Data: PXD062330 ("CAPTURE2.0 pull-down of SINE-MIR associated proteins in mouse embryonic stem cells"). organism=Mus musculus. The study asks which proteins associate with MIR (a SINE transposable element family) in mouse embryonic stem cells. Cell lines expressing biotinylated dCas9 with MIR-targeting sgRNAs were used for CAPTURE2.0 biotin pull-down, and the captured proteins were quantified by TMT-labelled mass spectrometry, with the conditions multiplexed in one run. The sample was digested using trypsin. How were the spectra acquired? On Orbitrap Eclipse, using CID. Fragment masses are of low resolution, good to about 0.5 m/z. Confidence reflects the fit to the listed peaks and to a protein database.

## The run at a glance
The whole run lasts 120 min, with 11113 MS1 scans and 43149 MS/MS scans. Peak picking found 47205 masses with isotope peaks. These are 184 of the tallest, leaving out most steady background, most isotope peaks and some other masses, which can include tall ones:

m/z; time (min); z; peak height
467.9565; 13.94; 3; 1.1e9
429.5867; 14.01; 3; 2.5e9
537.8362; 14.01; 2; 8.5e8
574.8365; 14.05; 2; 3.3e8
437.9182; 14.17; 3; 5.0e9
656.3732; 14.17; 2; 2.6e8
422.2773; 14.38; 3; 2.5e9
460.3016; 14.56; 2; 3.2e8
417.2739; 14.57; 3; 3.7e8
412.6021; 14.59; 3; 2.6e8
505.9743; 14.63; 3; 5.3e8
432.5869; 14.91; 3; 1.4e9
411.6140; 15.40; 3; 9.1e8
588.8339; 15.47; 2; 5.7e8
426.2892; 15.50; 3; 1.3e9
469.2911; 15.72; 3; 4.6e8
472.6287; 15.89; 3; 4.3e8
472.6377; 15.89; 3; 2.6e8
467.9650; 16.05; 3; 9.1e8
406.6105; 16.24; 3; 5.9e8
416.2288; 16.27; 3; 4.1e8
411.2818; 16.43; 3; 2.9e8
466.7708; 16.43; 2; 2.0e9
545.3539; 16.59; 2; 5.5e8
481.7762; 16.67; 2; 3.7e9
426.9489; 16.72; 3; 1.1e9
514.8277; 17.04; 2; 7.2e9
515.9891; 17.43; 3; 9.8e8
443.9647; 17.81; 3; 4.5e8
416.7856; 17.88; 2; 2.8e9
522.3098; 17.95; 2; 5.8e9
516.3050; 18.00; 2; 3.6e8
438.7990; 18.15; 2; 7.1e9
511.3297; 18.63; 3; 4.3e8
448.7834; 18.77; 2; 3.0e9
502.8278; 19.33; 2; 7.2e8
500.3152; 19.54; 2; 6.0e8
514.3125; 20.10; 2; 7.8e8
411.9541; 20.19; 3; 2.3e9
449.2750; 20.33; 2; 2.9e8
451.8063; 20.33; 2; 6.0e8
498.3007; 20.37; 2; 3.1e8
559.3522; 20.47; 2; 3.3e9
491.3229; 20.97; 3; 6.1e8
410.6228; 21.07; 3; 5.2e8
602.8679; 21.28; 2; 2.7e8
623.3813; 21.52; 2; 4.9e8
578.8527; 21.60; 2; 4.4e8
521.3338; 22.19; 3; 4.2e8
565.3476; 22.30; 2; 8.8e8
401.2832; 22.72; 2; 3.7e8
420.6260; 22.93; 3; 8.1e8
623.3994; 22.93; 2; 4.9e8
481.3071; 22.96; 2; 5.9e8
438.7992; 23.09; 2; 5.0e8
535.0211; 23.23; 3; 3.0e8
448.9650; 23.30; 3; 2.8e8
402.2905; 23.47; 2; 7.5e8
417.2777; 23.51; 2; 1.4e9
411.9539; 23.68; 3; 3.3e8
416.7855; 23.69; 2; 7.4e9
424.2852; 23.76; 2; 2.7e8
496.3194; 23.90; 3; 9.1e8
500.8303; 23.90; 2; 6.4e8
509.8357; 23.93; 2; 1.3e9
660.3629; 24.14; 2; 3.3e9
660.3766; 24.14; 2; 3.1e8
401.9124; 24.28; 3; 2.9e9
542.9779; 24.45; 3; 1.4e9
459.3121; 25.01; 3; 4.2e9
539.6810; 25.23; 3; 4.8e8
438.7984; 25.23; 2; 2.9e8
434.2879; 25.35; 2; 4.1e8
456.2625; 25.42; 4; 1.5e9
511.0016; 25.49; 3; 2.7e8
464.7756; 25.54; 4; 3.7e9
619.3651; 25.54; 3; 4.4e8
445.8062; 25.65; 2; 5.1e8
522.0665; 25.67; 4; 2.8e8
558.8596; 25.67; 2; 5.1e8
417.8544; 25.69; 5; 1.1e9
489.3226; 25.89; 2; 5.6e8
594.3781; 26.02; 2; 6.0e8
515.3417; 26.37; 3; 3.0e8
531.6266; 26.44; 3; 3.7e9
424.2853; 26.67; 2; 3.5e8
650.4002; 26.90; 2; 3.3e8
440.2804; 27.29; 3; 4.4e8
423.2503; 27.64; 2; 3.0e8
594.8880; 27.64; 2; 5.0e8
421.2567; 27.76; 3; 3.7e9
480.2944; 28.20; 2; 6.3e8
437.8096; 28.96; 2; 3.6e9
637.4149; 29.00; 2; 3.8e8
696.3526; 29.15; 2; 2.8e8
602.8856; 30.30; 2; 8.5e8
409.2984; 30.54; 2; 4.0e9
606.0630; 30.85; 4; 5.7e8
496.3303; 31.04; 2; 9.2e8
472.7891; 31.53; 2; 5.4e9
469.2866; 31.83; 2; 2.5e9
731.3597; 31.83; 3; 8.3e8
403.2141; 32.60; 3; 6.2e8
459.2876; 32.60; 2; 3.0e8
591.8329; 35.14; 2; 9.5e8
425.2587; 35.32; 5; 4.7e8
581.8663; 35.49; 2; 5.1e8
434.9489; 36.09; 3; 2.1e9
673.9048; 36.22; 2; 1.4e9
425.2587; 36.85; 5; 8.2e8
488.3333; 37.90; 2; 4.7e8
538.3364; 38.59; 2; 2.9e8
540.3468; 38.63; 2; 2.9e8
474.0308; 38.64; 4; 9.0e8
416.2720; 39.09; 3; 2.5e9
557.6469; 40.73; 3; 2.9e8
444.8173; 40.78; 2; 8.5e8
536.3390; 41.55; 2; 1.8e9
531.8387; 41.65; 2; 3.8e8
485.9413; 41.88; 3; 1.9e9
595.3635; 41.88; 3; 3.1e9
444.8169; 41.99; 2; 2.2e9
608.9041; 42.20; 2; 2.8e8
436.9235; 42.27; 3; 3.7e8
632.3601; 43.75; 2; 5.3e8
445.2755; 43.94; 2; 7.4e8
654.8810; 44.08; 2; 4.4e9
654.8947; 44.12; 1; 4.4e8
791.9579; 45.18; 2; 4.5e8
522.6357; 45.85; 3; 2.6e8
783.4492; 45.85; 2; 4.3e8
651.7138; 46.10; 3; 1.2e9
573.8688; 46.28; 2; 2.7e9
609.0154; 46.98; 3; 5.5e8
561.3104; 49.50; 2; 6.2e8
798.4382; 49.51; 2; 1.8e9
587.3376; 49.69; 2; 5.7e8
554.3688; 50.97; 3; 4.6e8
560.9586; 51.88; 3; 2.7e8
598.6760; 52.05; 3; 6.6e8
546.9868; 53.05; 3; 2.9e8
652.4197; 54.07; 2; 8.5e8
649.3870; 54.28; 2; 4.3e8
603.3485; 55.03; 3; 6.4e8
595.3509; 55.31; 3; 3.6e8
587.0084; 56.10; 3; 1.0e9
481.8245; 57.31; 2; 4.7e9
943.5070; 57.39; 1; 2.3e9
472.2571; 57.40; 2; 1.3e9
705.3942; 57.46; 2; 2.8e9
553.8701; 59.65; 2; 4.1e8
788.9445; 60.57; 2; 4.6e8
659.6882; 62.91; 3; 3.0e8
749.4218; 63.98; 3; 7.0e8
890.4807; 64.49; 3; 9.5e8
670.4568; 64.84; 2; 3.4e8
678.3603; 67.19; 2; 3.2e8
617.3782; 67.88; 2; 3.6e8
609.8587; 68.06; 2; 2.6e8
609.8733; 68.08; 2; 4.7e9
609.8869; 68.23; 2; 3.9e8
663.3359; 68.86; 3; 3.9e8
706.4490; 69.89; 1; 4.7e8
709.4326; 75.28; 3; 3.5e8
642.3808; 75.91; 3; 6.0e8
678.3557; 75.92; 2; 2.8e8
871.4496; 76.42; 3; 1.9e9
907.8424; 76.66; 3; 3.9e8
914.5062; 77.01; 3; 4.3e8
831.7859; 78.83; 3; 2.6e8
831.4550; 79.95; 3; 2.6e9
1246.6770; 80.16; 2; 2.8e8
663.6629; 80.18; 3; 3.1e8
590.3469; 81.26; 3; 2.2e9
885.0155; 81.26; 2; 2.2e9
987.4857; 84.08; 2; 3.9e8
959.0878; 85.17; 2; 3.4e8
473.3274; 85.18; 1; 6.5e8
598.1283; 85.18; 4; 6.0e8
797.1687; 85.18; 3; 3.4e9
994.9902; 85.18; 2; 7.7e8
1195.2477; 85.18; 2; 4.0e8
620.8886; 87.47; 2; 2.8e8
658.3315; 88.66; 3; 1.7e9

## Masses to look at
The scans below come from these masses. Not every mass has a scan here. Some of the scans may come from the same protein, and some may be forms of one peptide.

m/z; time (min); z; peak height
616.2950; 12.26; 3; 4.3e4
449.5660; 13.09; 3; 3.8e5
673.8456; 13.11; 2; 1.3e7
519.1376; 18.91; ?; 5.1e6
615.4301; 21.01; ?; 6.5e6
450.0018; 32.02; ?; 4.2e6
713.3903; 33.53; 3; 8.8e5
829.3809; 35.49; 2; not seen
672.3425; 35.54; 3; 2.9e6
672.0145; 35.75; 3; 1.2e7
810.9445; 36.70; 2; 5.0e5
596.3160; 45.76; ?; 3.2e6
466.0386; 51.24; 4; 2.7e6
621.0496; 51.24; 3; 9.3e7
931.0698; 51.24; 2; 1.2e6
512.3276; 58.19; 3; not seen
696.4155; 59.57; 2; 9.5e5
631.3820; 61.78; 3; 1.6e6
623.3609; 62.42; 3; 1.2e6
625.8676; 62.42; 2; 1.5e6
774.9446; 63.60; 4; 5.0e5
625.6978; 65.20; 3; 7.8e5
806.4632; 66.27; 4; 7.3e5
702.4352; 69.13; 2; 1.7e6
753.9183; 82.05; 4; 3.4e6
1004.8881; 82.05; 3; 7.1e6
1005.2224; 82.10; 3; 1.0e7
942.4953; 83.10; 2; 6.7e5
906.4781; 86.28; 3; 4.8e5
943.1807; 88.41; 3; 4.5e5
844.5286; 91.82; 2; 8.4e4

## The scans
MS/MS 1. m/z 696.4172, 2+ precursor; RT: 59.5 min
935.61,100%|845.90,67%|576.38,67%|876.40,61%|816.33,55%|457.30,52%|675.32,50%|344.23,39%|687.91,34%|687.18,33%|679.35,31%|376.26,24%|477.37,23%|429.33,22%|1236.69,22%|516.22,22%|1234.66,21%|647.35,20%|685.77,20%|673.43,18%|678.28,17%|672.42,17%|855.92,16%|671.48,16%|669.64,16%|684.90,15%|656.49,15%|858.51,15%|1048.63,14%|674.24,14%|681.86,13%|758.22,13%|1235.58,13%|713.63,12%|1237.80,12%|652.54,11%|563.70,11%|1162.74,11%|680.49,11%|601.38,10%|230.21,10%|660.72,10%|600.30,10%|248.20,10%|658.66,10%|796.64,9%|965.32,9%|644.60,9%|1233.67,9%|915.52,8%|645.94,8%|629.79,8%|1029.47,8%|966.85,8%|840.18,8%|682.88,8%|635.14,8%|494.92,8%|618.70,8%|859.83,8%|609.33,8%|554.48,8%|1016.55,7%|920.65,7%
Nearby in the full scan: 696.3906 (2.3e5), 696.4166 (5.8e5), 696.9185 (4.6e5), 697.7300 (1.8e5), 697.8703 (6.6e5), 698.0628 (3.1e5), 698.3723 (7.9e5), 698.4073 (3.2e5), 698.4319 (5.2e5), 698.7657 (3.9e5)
What each peak is:
376.26 y1
477.37 y2
576.38 y3
935.61 y6
1048.63 y7
344.23 b1
457.30 b2
554.48 b3
816.33 b5
915.52 b6
1016.55 b7
429.33 a2
673.43 y4-H2O or a4
687.18 parent-H2O^2+
Proposed peptides: {"(+229.16)-NLPFDVTK(+229.16)": "almost certain, 98%"}

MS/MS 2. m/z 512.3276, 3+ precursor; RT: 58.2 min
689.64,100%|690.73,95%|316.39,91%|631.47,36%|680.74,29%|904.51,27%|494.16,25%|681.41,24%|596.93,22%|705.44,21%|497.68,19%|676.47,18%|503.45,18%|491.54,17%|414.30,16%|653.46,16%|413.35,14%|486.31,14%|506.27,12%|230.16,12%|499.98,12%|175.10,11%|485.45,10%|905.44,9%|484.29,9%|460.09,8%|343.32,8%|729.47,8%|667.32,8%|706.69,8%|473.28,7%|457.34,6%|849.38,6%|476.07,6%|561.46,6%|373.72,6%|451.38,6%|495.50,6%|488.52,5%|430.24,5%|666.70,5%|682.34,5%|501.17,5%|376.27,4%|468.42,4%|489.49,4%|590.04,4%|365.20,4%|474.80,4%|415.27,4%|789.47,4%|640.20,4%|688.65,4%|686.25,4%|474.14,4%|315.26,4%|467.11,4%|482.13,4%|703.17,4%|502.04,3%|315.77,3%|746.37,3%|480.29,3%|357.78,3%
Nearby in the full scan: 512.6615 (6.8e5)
What each peak is:
175.10 y1
631.47 y3
316.39 y3^2+
373.72 y4^2+
430.24 y5^2+
561.46 y7^2+
596.93 y8^2+
343.32 b1
414.30 b2
676.47 b4
789.47 b5
904.51 b6
680.74 b8^2+
729.47 y4-NH3
315.26 a1
485.45 a3
415.27 b2 M+1
905.44 b6 M+1
Proposed peptides: {"(+229.16)-LAVYIDK(+229.16)VR": "almost certain, 99%"}

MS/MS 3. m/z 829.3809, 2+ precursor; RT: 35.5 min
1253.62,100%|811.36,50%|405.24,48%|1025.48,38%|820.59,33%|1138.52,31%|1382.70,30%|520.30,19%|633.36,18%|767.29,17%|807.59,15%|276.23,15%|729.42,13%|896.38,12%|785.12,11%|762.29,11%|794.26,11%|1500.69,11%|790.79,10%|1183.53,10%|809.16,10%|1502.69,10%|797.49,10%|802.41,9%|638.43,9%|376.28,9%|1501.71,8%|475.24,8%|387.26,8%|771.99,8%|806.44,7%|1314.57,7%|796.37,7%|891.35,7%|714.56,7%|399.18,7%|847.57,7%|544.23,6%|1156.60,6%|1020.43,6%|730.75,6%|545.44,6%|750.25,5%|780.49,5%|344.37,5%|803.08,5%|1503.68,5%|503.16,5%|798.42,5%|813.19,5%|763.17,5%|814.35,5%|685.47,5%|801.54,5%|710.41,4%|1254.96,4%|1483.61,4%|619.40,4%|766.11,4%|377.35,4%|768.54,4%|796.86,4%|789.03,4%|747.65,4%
What each peak is:
276.23 y2
405.24 y3
520.30 y4
633.36 y5
762.29 y6
891.35 y7
1020.43 y8
1183.53 y9
1314.57 y10
344.37 b1
475.24 b2
638.43 b3
767.29 b4
896.38 b5
1025.48 b6
1138.52 b7
1253.62 b8
1382.70 b9
1483.61 b10
387.26 y3-H2O
503.16 y4-NH3
750.25 b4-NH3
820.59 parent-H2O^2+
763.17 y6 M+1
Proposed peptides: {"(+229.16)-NMYEEEIN(+0.98)ETR": "almost certain, 99%"}

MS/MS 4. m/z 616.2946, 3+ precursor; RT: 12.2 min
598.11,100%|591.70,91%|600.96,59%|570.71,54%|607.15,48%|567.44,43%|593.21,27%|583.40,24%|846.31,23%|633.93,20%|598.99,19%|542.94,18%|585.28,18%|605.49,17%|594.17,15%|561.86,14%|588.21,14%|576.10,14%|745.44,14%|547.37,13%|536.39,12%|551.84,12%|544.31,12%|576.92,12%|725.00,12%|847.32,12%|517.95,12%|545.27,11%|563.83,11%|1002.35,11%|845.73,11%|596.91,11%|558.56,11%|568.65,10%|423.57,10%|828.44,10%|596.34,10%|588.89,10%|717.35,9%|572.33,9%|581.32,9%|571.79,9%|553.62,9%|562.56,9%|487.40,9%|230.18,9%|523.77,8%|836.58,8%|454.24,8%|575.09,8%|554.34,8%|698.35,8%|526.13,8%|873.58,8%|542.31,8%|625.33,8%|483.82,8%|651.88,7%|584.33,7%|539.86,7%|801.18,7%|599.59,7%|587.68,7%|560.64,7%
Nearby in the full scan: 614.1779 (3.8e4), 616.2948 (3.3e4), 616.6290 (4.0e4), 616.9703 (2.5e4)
What each peak is:
230.18 y3^2+
717.35 y5
423.57 y6^2+
551.84 y8^2+
487.40 b2
745.44 b4
873.58 b5
1002.35 b6
588.21 y4 or a3
Proposed peptides: {"(+229.16)-EQEEQEQEEQRR": "almost certain, 99%"}

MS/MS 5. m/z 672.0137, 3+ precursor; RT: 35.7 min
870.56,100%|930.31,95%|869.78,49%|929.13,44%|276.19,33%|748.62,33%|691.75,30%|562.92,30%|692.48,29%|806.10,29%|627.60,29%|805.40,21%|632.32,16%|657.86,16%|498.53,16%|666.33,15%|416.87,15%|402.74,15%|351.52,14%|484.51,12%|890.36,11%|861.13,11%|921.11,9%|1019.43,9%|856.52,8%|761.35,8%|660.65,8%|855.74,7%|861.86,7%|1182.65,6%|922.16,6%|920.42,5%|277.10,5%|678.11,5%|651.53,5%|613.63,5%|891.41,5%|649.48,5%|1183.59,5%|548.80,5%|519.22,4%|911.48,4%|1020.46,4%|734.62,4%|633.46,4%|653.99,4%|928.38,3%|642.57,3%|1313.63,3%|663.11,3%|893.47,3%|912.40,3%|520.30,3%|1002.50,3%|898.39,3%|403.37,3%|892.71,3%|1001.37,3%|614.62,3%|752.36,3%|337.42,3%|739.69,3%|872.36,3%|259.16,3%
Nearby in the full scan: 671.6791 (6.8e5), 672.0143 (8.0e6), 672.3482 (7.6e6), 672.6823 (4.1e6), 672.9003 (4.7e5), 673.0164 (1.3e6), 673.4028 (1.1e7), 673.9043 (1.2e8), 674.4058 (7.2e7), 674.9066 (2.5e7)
What each peak is:
276.19 y2
519.22 y4
632.32 y5
761.35 y6
890.36 y7
1019.43 y8
1182.65 y9
1313.63 y10
351.52 b2^2+
416.87 b3^2+
498.53 b4^2+
562.92 b5^2+
627.60 b6^2+
691.75 b7^2+
748.62 b8^2+
805.40 b9^2+
869.78 b10^2+
920.42 b11^2+
259.16 y2-NH3
872.36 y7-H2O
861.13 b10-H2O^2+
666.33 parent-H2O^3+
633.46 y5 M+1
891.41 y7 M+1
1020.46 y8 M+1
1183.59 y9 M+1
Proposed peptides: {"(+229.16)-K(+229.16)NMYEEEINETR": "almost certain, 99%"}

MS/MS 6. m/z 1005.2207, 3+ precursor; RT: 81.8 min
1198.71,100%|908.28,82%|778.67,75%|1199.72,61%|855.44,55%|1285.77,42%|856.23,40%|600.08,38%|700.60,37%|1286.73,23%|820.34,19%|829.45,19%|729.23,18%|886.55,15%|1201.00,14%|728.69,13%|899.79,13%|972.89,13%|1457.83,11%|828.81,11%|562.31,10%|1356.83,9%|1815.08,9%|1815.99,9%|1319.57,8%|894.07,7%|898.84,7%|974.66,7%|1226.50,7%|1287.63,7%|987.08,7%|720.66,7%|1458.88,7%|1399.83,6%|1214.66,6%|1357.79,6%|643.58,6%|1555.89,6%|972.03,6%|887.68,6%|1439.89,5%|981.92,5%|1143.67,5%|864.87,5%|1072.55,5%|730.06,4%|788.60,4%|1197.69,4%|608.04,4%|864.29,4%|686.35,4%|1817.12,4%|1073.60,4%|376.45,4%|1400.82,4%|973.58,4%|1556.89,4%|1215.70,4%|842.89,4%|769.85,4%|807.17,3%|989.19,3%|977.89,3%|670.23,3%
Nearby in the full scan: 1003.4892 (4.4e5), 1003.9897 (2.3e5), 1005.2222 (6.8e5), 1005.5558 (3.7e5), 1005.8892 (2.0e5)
What each peak is:
376.45 y1
562.31 y2
788.60 y4
1198.71 y8
600.08 y8^2+
1285.77 y9
643.58 y9^2+
1356.83 y10
1457.83 y11
842.89 y14^2+
686.35 b5
886.55 b7
1072.55 b8
1143.67 b9
1214.66 b10
1399.83 b12
700.60 b12^2+
729.23 b13^2+
1555.89 b14
778.67 b14^2+
828.81 b15^2+
1815.08 b17
908.28 b17^2+
1197.69 b10-NH3
855.44 b16-H2O^2+
820.34 b15-H2O^2+ or b15-NH3^2+
899.79 y15^2+ or b17-NH3^2+
887.68 b7 M+1
1073.60 b8 M+1
1199.72 y8 M+1
1215.70 b10 M+1
1286.73 y9 M+1
1357.79 y10 M+1
1400.82 b12 M+1
1458.88 y11 M+1
1815.99 b17 M+1
Proposed peptides: {"(+229.16)-AGQTVTVWAANAGVTASPPTDLIWK(+229.16) picked at isotope +1": "highly likely, 90%"}

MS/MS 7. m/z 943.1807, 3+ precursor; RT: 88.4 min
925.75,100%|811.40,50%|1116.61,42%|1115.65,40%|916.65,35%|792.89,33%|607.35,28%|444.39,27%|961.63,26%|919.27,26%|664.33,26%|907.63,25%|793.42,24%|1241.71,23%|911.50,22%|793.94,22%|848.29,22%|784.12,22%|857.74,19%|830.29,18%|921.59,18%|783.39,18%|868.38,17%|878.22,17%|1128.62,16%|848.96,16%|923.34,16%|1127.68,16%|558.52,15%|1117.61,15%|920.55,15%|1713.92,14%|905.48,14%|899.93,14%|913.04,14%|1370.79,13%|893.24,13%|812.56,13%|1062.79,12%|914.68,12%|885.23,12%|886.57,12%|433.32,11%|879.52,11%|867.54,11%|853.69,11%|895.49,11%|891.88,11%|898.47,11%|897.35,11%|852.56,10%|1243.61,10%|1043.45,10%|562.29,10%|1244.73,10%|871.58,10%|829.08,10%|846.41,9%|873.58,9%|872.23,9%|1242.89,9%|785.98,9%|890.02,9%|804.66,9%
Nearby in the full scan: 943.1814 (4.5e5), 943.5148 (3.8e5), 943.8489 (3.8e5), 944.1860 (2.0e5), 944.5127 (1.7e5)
What each peak is:
433.32 y2
562.29 y3
804.66 y5
919.27 y6
1115.65 y8
558.52 y8^2+
1243.61 y9
907.63 y14^2+
1127.68 b8
792.89 b12^2+
905.48 b14^2+
895.49 b6-H2O
784.12 b12-H2O^2+
1244.73 y9 M+1
Proposed peptides: {"(+229.16)-LINDLDTIIENTQPVDELEGK(+229.16)": "almost certain, 99%"}

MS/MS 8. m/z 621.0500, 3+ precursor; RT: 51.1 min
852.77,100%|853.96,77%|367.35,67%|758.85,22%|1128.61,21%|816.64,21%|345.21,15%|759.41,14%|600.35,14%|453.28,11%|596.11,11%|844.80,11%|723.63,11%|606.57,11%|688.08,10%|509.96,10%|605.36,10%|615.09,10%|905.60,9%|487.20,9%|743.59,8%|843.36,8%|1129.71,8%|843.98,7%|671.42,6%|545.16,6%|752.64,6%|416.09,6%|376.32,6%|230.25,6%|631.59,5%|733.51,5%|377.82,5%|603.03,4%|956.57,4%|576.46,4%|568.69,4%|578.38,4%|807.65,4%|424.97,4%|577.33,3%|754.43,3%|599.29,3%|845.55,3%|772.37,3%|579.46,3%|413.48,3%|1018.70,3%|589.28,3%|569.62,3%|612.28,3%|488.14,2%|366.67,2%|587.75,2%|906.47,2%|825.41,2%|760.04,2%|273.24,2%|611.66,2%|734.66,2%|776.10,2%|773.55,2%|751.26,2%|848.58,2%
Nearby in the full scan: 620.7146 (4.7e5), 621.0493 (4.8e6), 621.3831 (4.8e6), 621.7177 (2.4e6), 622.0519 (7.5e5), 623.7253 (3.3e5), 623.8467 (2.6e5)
What each peak is:
376.32 y1
733.51 y2
367.35 y2^2+
848.58 y3
905.60 y4
1018.70 y5
509.96 y5^2+
596.11 y7^2+
631.59 y8^2+
688.08 y9^2+
723.63 y10^2+
758.85 y11^2+
345.21 b1
487.20 b3
600.35 b4
671.42 b5
772.37 b6
843.36 b7
956.57 b8
1128.61 b10
743.59 b11^2+
754.43 b6-H2O
453.28 y4^2+ or y9-H2O^3+
615.09 parent-H2O^3+
488.14 b3 M+1
734.66 y2 M+1
906.47 y4 M+1
1129.71 b10 M+1
Proposed peptides: {"(+229.16)-DAALATALGDK(+229.16)K(+229.16)": "almost certain, 99%"}

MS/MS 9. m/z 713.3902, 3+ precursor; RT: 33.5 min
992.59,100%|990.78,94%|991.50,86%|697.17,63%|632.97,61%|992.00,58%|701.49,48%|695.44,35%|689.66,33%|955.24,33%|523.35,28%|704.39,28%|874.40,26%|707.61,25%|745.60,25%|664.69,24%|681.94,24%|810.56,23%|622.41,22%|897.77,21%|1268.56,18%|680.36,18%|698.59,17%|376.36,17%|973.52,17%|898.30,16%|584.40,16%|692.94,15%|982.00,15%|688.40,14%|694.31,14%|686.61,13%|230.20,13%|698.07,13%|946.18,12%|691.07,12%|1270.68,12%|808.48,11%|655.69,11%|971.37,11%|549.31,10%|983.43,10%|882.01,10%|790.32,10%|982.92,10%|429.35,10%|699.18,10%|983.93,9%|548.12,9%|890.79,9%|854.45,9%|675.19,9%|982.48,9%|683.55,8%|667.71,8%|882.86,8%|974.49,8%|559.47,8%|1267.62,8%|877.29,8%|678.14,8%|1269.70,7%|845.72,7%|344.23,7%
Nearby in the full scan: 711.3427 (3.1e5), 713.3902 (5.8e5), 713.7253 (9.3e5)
What each peak is:
376.36 y1
523.35 y2
622.41 y3
810.56 y5
548.12 y7^2+
632.97 y9^2+
697.17 y10^2+
854.45 y13^2+
898.30 y14^2+
344.23 b1
559.47 b3
874.40 b6
973.52 b7
808.48 b13^2+
882.01 b14^2+
845.72 y13-H2O^2+
707.61 parent-H2O^3+
974.49 b7 M+1
Proposed peptides: {"(+229.16)-NSQGEEVAQRSTVFK(+229.16)": "almost certain, 99%"}

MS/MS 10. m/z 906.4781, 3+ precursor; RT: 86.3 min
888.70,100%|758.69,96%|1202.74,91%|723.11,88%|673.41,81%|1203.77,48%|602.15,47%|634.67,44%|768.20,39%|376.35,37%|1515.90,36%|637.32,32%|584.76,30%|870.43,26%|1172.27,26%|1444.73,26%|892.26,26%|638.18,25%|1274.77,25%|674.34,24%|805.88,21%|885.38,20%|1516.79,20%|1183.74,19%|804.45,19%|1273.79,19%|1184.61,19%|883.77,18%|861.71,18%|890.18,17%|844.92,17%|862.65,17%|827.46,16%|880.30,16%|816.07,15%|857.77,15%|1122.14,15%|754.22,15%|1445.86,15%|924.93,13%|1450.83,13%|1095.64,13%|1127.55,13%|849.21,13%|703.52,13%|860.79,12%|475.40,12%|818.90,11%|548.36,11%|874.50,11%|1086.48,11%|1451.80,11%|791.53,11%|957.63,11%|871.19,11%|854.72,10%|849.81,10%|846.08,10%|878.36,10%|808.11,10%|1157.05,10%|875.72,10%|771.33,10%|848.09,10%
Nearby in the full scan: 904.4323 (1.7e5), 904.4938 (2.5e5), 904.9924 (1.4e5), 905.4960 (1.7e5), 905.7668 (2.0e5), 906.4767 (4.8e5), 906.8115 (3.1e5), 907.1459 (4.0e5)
What each peak is:
376.35 y1
475.40 y2
703.52 y4
804.45 y5
1202.74 y8
602.15 y8^2+
1273.79 y9
637.32 y9^2+
860.79 y13^2+
1127.55 b7
1274.77 b8
673.41 b9^2+
1444.73 b10
1515.90 b11
758.69 b11^2+
1122.14 b17^2+
1203.77 y8 M+1
1445.86 b10 M+1
1516.79 b11 M+1
Proposed peptides: {"(+229.16)-WLEENPEFAVAPDWTDIVK(+229.16)": "almost certain, 99%"}

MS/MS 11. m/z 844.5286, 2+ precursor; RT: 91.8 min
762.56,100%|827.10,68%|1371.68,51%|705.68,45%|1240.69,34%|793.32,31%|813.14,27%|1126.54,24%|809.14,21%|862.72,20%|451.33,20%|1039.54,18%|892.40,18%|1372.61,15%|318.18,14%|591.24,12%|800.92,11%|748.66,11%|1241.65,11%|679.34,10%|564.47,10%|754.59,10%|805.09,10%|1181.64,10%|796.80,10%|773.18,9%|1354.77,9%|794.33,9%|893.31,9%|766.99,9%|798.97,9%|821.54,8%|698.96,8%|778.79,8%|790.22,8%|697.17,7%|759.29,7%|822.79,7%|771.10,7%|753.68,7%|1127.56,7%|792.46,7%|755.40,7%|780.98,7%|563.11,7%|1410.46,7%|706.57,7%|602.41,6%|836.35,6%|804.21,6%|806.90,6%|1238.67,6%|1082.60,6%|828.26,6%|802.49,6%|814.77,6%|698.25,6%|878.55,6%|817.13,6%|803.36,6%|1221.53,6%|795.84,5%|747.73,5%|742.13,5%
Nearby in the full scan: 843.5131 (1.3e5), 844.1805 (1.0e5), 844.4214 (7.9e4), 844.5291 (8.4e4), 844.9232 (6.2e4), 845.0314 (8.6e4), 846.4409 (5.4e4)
What each peak is:
1371.68 y10
802.49 b5
1354.77 y10-NH3
1181.64 b9-H2O
1372.61 y10 M+1
Proposed peptides: {"(+229.16)-SIIMQIVNALK(+229.16)": "about even, 55%", "(+229.16)-SPGK(+229.16)GPSRSK(+229.16)": "less likely, 5%"}
Another sequence also explains some of the peaks.

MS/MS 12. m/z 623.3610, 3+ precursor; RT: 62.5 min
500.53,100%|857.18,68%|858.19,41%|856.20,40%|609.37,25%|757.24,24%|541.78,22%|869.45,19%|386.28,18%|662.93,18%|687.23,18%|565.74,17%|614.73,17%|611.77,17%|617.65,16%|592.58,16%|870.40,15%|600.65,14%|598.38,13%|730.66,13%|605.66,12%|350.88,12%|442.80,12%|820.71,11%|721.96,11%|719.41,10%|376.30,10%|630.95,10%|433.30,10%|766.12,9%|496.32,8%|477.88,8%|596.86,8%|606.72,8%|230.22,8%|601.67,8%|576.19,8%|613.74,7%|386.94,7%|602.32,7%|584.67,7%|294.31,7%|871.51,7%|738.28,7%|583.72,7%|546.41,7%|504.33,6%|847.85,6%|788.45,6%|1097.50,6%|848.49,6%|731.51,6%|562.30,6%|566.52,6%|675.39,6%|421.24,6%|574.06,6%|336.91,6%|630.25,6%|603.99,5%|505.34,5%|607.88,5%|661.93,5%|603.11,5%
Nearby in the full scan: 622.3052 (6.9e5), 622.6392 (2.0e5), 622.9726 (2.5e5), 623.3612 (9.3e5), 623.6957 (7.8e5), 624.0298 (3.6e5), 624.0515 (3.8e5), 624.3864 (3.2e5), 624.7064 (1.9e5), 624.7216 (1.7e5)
What each peak is:
496.32 y4
609.37 y5
738.28 y6
869.45 y7
1097.50 y9
294.31 b1^2+
350.88 b2^2+
386.28 b3^2+
442.80 b4^2+
500.53 b5^2+
565.74 b6^2+
687.23 b8^2+
730.66 b9^2+
766.12 b10^2+
617.65 parent-H2O^3+
Proposed peptides: {"(+229.16)-K(+229.16)LALDMEISAYR": "almost certain, 99%"}

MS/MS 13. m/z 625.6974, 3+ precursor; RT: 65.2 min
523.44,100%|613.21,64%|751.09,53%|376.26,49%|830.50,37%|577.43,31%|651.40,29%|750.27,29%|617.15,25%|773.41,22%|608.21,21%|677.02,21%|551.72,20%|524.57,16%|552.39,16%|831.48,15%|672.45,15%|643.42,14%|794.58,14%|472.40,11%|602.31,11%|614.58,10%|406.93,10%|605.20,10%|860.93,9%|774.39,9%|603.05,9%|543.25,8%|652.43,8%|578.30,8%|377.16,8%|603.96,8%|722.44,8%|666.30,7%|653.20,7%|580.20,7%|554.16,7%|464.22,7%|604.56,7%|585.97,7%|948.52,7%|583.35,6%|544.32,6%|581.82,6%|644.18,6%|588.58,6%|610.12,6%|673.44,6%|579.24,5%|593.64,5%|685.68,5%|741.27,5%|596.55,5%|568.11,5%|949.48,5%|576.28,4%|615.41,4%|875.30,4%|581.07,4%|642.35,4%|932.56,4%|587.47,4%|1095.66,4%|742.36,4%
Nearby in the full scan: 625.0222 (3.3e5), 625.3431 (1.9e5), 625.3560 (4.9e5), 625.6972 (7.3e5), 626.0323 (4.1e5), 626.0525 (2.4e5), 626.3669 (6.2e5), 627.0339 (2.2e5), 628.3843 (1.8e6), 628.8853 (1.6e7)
What each peak is:
376.26 y1
651.40 y3
722.44 y4
948.52 y6
551.72 y8^2+
602.31 y9^2+
672.45 b4
773.41 b5
830.50 b6
577.43 b9^2+
613.21 b10^2+
677.02 b11^2+
750.27 b12^2+
406.93 b6-H2O^2+
523.44 y2 or y7^2+
377.16 y1 M+1
652.43 y3 M+1
673.44 b4 M+1
774.39 b5 M+1
831.48 b6 M+1
949.48 y6 M+1
Proposed peptides: {"(+229.16)-MVVITGPPEAQFK(+229.16)": "almost certain, 99%"}

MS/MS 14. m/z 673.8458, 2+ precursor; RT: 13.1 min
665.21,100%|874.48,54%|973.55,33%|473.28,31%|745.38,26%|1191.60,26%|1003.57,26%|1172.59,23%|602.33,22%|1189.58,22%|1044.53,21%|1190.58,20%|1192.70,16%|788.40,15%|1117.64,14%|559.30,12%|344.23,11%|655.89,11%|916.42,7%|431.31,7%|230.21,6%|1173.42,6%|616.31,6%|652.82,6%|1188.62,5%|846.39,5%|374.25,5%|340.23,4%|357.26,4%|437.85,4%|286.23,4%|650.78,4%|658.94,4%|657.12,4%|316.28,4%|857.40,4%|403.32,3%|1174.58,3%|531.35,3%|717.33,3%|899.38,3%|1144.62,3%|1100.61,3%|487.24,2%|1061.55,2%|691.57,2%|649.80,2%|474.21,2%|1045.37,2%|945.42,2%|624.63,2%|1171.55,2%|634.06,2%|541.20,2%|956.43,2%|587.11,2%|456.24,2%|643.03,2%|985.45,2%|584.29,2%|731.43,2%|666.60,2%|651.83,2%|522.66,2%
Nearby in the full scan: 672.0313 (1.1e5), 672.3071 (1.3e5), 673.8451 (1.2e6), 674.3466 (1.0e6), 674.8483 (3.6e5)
Relative to scan 9, the neutral mass is about 791.47 Da lighter. Shared peaks include scan 9's b1, b3, b6 and b7.
What each peak is:
374.25 y3
473.28 y4
602.33 y5
788.40 y7
916.42 y8
1003.57 y9
344.23 b1
431.31 b2
559.30 b3
616.31 b4
745.38 b5
874.48 b6
973.55 b7
1044.53 b8
1172.59 b9
286.23 y2-NH3
584.29 y5-H2O
899.38 y8-NH3
985.45 y9-H2O
857.40 b6-NH3
956.43 b7-NH3
316.28 a1
403.32 a2
531.35 a3
846.39 a6
1144.62 a9
665.21 parent-H2O^2+
474.21 y4 M+1
1045.37 b8 M+1
1173.42 b9 M+1
Proposed peptides: {"(+229.16)-NSQGEEVAQR": "almost certain, 99%"}

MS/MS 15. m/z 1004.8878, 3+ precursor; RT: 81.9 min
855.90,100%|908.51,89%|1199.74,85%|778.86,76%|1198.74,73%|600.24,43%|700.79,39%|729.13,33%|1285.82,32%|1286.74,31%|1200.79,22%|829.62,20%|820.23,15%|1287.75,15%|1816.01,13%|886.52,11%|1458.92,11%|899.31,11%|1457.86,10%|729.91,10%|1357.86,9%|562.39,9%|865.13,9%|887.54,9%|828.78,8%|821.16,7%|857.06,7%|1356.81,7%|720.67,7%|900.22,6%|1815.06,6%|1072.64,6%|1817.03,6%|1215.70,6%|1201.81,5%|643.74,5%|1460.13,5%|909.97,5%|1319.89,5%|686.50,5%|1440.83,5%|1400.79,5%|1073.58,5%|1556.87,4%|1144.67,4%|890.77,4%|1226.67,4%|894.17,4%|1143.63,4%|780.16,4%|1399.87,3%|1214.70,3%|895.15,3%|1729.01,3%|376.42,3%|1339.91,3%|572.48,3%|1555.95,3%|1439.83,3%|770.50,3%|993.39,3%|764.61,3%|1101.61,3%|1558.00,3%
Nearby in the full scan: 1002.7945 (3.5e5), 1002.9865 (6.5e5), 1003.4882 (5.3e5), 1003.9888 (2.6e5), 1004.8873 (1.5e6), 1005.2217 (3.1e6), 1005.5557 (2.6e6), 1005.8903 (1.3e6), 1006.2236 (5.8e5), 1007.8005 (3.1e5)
What each peak is:
376.42 y1
562.39 y2
1101.61 y7
1198.74 y8
600.24 y8^2+
1285.82 y9
1457.86 y11
1556.87 y12
686.50 b5
886.52 b7
1072.64 b8
1143.63 b9
1214.70 b10
1399.87 b12
700.79 b12^2+
729.13 b13^2+
1555.95 b14
828.78 b15^2+
1815.06 b17
1440.83 y11-NH3
820.23 b15-H2O^2+
778.86 y12^2+ or b14^2+
1073.58 b8 M+1
1286.74 y9 M+1
1458.92 y11 M+1
1558.00 y12 M+1
Proposed peptides: {"(+229.16)-AGQTVTVWAANAGVTASPPTDLIWK(+229.16)": "almost certain, 99%"}

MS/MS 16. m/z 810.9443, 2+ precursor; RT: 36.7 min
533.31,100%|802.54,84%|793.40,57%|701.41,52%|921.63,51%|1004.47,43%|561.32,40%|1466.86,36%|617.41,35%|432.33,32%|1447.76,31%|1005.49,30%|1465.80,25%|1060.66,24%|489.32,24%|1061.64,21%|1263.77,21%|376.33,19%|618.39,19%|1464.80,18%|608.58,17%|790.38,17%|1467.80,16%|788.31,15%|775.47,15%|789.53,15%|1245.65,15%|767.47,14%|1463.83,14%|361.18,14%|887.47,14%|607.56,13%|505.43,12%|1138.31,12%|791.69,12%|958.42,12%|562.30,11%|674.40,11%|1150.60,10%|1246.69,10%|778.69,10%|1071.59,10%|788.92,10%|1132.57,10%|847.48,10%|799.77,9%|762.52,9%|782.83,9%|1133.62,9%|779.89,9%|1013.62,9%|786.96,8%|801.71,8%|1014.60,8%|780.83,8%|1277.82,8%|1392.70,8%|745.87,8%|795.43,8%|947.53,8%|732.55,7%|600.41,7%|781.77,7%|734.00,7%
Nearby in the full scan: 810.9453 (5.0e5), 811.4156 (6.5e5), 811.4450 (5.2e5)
What each peak is:
376.33 y1
489.32 y2
617.41 y3
732.55 y4
947.53 y6
1060.66 y7
561.32 b3
674.40 b4
775.47 b5
1004.47 b7
1132.57 b8
1245.65 b9
600.41 y3-NH3
533.31 a3
562.30 b3 M+1
618.39 y3 M+1
1005.49 b7 M+1
1246.69 b9 M+1
Proposed peptides: {"(+229.16)-DTDLTNDQIK(+229.16)": "almost certain, 99%"}

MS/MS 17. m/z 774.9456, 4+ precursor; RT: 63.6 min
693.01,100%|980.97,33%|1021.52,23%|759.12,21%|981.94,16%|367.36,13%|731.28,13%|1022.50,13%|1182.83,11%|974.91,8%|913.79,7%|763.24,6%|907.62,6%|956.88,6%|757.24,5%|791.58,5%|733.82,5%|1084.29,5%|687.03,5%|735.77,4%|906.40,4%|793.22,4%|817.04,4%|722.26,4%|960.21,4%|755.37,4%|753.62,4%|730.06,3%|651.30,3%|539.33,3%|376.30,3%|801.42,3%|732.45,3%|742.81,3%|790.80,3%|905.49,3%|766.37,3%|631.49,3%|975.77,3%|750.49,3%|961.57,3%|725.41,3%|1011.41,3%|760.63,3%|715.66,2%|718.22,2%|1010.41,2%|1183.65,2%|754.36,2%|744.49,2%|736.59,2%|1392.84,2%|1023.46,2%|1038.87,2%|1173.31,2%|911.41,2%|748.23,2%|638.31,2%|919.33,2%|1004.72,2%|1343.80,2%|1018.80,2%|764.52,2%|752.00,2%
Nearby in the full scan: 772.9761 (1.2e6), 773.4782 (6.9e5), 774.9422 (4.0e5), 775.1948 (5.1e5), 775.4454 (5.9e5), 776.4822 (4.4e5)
Compared with scan 8, this peptide measures about 1235.63 Da heavier. Recurring here: scan 8's y1, y2^2+, y4 and y11^2+.
What each peak is:
376.30 y1
367.36 y2^2+
905.49 y4
759.12 y11^2+
693.01 y14^3+
731.28 y15^3+
651.30 b3
722.26 b4
793.22 b5
906.40 b6
1021.52 b7
790.80 b10^2+
1182.83 b19^2+
1022.50 b7 M+1
Proposed peptides: {"(+229.16)-EYEAALN(+0.98)SK(+229.16)DAALATALGDK(+229.16)K(+229.16)": "highly likely, 85%"}

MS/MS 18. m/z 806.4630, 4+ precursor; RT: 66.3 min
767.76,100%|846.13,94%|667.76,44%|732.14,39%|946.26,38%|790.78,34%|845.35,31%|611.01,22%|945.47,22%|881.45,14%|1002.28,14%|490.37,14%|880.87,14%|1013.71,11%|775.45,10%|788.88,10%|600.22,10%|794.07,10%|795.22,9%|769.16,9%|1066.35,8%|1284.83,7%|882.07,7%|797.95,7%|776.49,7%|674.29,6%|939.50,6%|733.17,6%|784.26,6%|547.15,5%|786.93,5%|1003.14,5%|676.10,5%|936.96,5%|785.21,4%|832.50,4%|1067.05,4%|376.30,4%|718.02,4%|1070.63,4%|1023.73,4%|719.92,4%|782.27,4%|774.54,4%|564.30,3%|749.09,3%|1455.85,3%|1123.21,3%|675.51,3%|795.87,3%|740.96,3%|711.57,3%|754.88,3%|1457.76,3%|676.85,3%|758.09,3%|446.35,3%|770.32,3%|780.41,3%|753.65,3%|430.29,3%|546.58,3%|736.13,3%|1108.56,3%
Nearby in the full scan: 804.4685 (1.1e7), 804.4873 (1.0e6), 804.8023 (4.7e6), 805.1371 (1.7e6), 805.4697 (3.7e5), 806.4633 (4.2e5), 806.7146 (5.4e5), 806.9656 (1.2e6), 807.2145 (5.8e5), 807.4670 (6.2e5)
What each peak is:
676.10 y10^2+
845.35 y13^2+
881.45 y14^2+
945.47 y15^2+
1002.28 y16^2+
1066.35 y17^2+
780.41 b6
490.37 b8^2+
611.01 b10^2+
667.76 b11^2+
732.14 b12^2+
767.76 b13^2+
Proposed peptides: {"(+229.16)-HAAALSQALQLEAPELPVQVNPSK(+229.16)PR": "highly likely, 90%"}

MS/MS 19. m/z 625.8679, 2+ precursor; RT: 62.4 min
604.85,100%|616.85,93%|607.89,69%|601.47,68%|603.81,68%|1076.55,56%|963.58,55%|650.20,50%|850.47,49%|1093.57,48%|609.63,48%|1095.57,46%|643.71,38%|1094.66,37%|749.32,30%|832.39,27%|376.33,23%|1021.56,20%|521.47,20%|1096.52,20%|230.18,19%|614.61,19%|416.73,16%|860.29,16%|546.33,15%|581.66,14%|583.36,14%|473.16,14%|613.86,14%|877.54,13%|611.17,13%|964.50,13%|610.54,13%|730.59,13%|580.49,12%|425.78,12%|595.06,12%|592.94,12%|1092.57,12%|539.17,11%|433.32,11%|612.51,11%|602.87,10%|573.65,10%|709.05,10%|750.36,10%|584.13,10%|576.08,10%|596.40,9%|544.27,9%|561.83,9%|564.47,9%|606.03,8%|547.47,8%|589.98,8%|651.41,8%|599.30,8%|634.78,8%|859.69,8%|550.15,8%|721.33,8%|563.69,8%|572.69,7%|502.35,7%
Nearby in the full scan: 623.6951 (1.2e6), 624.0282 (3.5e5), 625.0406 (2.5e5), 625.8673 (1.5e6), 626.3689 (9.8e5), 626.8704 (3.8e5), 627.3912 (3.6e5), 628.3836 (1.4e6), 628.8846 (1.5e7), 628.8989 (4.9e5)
What each peak is:
502.35 y4
601.47 y5
730.59 y6
877.54 y7
521.47 b3
650.20 b4
749.32 b5
850.47 b6
963.58 b7
1076.55 b8
583.36 y5-H2O
859.69 y7-H2O
832.39 b6-H2O
721.33 a5
616.85 parent-H2O^2+
750.36 b5 M+1
Proposed peptides: {"(+229.16)-GSFEVTLLR": "almost certain, 99%"}

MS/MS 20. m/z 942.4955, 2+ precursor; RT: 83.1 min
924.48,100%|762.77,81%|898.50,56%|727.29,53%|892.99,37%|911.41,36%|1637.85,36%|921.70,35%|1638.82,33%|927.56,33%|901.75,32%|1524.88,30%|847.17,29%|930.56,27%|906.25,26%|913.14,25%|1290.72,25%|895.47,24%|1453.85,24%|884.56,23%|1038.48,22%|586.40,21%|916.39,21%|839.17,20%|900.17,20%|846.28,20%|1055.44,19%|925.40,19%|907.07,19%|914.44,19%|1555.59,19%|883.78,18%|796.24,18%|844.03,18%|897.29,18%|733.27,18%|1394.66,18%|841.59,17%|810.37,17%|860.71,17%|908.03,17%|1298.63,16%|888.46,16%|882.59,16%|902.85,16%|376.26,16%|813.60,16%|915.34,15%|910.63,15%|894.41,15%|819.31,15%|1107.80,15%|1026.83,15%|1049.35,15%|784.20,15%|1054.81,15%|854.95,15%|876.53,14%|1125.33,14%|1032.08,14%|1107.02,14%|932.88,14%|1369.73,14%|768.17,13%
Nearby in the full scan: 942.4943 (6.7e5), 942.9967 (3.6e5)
What each peak is: none
Proposed peptides: none found

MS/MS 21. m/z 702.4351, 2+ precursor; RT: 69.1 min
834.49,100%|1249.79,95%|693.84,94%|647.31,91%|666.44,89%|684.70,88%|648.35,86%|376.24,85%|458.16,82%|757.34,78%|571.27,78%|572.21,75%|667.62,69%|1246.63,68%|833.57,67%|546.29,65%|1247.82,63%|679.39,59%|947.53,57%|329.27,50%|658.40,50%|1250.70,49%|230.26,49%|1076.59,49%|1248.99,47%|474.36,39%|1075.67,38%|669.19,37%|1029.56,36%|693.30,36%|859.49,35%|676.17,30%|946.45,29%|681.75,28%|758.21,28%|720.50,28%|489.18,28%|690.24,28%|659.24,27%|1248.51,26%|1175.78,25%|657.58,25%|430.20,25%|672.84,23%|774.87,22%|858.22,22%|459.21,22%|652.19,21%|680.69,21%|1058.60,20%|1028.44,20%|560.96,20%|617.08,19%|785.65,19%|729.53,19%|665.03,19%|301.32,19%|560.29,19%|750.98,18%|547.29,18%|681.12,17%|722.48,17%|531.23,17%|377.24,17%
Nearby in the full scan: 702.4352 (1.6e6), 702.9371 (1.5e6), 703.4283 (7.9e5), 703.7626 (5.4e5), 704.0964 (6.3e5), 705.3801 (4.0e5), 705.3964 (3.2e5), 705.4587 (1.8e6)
What each peak is:
376.24 y1
489.18 y2
546.29 y3
647.31 y4
833.57 y5
946.45 y6
1075.67 y7
329.27 b1
458.16 b2
571.27 b3
757.34 b4
1028.44 b7
1058.60 y7-NH3
430.20 a2
693.30 parent-H2O^2+
377.24 y1 M+1
459.21 b2 M+1
547.29 y3 M+1
758.21 b4 M+1
Proposed peptides: {"(+229.16)-VELWTGIK(+229.16)": "almost certain, 99%"}

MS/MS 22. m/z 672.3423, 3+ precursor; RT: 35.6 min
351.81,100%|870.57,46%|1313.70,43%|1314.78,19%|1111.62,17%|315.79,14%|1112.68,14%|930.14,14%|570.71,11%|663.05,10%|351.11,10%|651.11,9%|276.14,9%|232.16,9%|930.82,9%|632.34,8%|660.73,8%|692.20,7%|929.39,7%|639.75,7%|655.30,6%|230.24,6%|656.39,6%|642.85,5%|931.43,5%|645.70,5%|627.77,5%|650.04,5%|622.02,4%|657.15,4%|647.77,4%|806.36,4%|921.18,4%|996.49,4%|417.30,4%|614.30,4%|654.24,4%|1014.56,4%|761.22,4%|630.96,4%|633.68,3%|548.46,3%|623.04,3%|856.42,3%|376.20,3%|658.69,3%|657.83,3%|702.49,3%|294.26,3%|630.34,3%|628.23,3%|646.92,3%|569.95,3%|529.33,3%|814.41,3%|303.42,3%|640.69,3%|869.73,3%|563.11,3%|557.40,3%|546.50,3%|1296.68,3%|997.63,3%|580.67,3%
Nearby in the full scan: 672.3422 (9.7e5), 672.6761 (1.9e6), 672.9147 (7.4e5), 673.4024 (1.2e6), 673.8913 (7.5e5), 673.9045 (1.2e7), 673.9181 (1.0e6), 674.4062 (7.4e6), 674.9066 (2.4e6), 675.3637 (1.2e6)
Against scan 5, the neutral mass is about 0.99 Da heavier. The peaks in common include that scan's b2^2+, b3^2+, b6^2+, y2, y5 and y10.
What each peak is:
276.14 y2
632.34 y5
1313.70 y10
294.26 b1^2+
702.49 b2
351.81 b2^2+
417.30 b3^2+
996.49 b4
627.77 b6^2+
870.57 b10^2+
921.18 b11^2+
614.30 y5-H2O
997.63 b4 M+1
1314.78 y10 M+1
Proposed peptides: {"(+229.16)-K(+229.16)N(+0.98)MYEEEINETR": "almost certain, 99%"}

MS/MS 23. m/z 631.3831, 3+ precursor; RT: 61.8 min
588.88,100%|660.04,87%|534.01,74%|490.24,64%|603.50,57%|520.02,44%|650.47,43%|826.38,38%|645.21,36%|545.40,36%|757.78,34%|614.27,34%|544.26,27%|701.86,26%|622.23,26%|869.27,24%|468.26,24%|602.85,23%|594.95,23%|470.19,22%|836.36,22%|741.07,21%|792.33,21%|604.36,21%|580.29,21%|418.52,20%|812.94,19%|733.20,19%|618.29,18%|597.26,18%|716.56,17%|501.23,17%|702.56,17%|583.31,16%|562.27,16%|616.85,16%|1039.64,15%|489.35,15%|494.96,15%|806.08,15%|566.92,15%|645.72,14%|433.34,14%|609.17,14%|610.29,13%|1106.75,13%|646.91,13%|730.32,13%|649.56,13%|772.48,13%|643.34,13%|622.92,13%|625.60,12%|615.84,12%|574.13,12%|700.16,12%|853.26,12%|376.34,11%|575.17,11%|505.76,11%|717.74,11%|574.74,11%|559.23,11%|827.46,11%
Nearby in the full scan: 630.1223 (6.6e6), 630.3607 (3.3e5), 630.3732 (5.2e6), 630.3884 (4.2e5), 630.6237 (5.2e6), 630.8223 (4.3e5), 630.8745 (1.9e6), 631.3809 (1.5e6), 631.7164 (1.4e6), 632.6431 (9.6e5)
What each peak is:
376.34 y1
490.24 y3
603.50 y4
716.56 y5
534.01 y9^2+
501.23 b3
614.27 b4
826.38 b6
1039.64 b9
520.02 b9^2+
588.88 b10^2+
645.21 b11^2+
701.86 b12^2+
730.32 b13^2+
433.34 y2 or b7-H2O^2+
625.60 parent-H2O^3+
604.36 y4 M+1
827.46 b6 M+1
Proposed peptides: {"(+229.16)-GLTIPDGGVHIIGGK(+229.16)": "almost certain, 99%"}

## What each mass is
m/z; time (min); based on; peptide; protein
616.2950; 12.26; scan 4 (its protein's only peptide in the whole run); (+229.16)-EQEEQEQEEQRR; Ankzf1 (rests on one peptide)
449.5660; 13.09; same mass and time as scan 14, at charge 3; (+229.16)-NSQGEEVAQR; Lmnb1
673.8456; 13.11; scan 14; (+229.16)-NSQGEEVAQR; Lmnb1
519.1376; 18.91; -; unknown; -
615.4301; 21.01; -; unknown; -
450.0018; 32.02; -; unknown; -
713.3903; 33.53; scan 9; (+229.16)-NSQGEEVAQRSTVFK(+229.16); Lmnb1
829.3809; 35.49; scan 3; (+229.16)-NMYEEEIN(+0.98)ETR; Lmnb1
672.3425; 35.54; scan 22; (+229.16)-K(+229.16)N(+0.98)MYEEEINETR; Lmnb1
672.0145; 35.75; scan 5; (+229.16)-K(+229.16)NMYEEEINETR; Lmnb1
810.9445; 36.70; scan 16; (+229.16)-DTDLTNDQIK(+229.16); Rbm12b1 (or a close relative)
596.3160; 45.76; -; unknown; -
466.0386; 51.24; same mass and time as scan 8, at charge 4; (+229.16)-DAALATALGDK(+229.16)K(+229.16); Lmnb1
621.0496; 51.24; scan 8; (+229.16)-DAALATALGDK(+229.16)K(+229.16); Lmnb1
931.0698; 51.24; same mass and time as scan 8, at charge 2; (+229.16)-DAALATALGDK(+229.16)K(+229.16); Lmnb1
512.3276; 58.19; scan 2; (+229.16)-LAVYIDK(+229.16)VR; Lmnb1
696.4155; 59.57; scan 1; (+229.16)-NLPFDVTK(+229.16); Rbm12b1 (or a close relative)
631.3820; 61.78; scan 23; (+229.16)-GLTIPDGGVHIIGGK(+229.16); Rbm12b1 (or a close relative)
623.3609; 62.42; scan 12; (+229.16)-K(+229.16)LALDMEISAYR; Lmnb1 (or a close relative)
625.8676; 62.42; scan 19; (+229.16)-GSFEVTLLR; Selenoh
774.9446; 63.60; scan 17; (+229.16)-EYEAALN(+0.98)SK(+229.16)DAALATALGDK(+229.16)K(+229.16); Lmnb1
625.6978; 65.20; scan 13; (+229.16)-MVVITGPPEAQFK(+229.16); Igf2bp1
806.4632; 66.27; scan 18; (+229.16)-HAAALSQALQLEAPELPVQVNPSK(+229.16)PR; Selenoh
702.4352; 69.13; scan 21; (+229.16)-VELWTGIK(+229.16); Selenoh
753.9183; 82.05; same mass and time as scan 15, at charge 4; (+229.16)-AGQTVTVWAANAGVTASPPTDLIWK(+229.16); Lmnb1
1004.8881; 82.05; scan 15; (+229.16)-AGQTVTVWAANAGVTASPPTDLIWK(+229.16); Lmnb1
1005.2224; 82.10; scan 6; (+229.16)-AGQTVTVWAANAGVTASPPTDLIWK(+229.16) picked at isotope +1; Lmnb1
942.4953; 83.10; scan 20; unknown; -
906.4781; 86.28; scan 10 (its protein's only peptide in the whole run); (+229.16)-WLEENPEFAVAPDWTDIVK(+229.16); Chd7 (rests on one peptide)
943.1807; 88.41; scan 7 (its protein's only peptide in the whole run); (+229.16)-LINDLDTIIENTQPVDELEGK(+229.16); Fam111a (rests on one peptide)
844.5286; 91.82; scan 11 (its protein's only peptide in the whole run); (+229.16)-SIIMQIVNALK(+229.16) (uncertain); Tlk2, if the peptide is right (rests on one peptide)

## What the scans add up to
- Scans 1, 16 and 23: 3 peptides of RNA-binding protein 12B-A (Rbm12b1, Q80YR9). These scans cover residues 25-39, 305-314 and 407-414 of its 836 residues. Each could also come from a close relative.
- Scans 2, 3, 5, 6, 8, 9, 12, 14, 15, 17 and 22: 9 peptides of Lamin-B1 (Lmnb1, P14733). These scans cover residues 44-52, 138-158, 210-221, 368-379, 493-517 and 534-548 of its 588 residues. 1 of the peptides could also come from a close relative.
- Scans 18, 19 and 21: 3 peptides of Selenoprotein H (Selenoh, Q3UQA7). These scans cover residues 44-69, 71-79 and 85-92 of its 116 residues.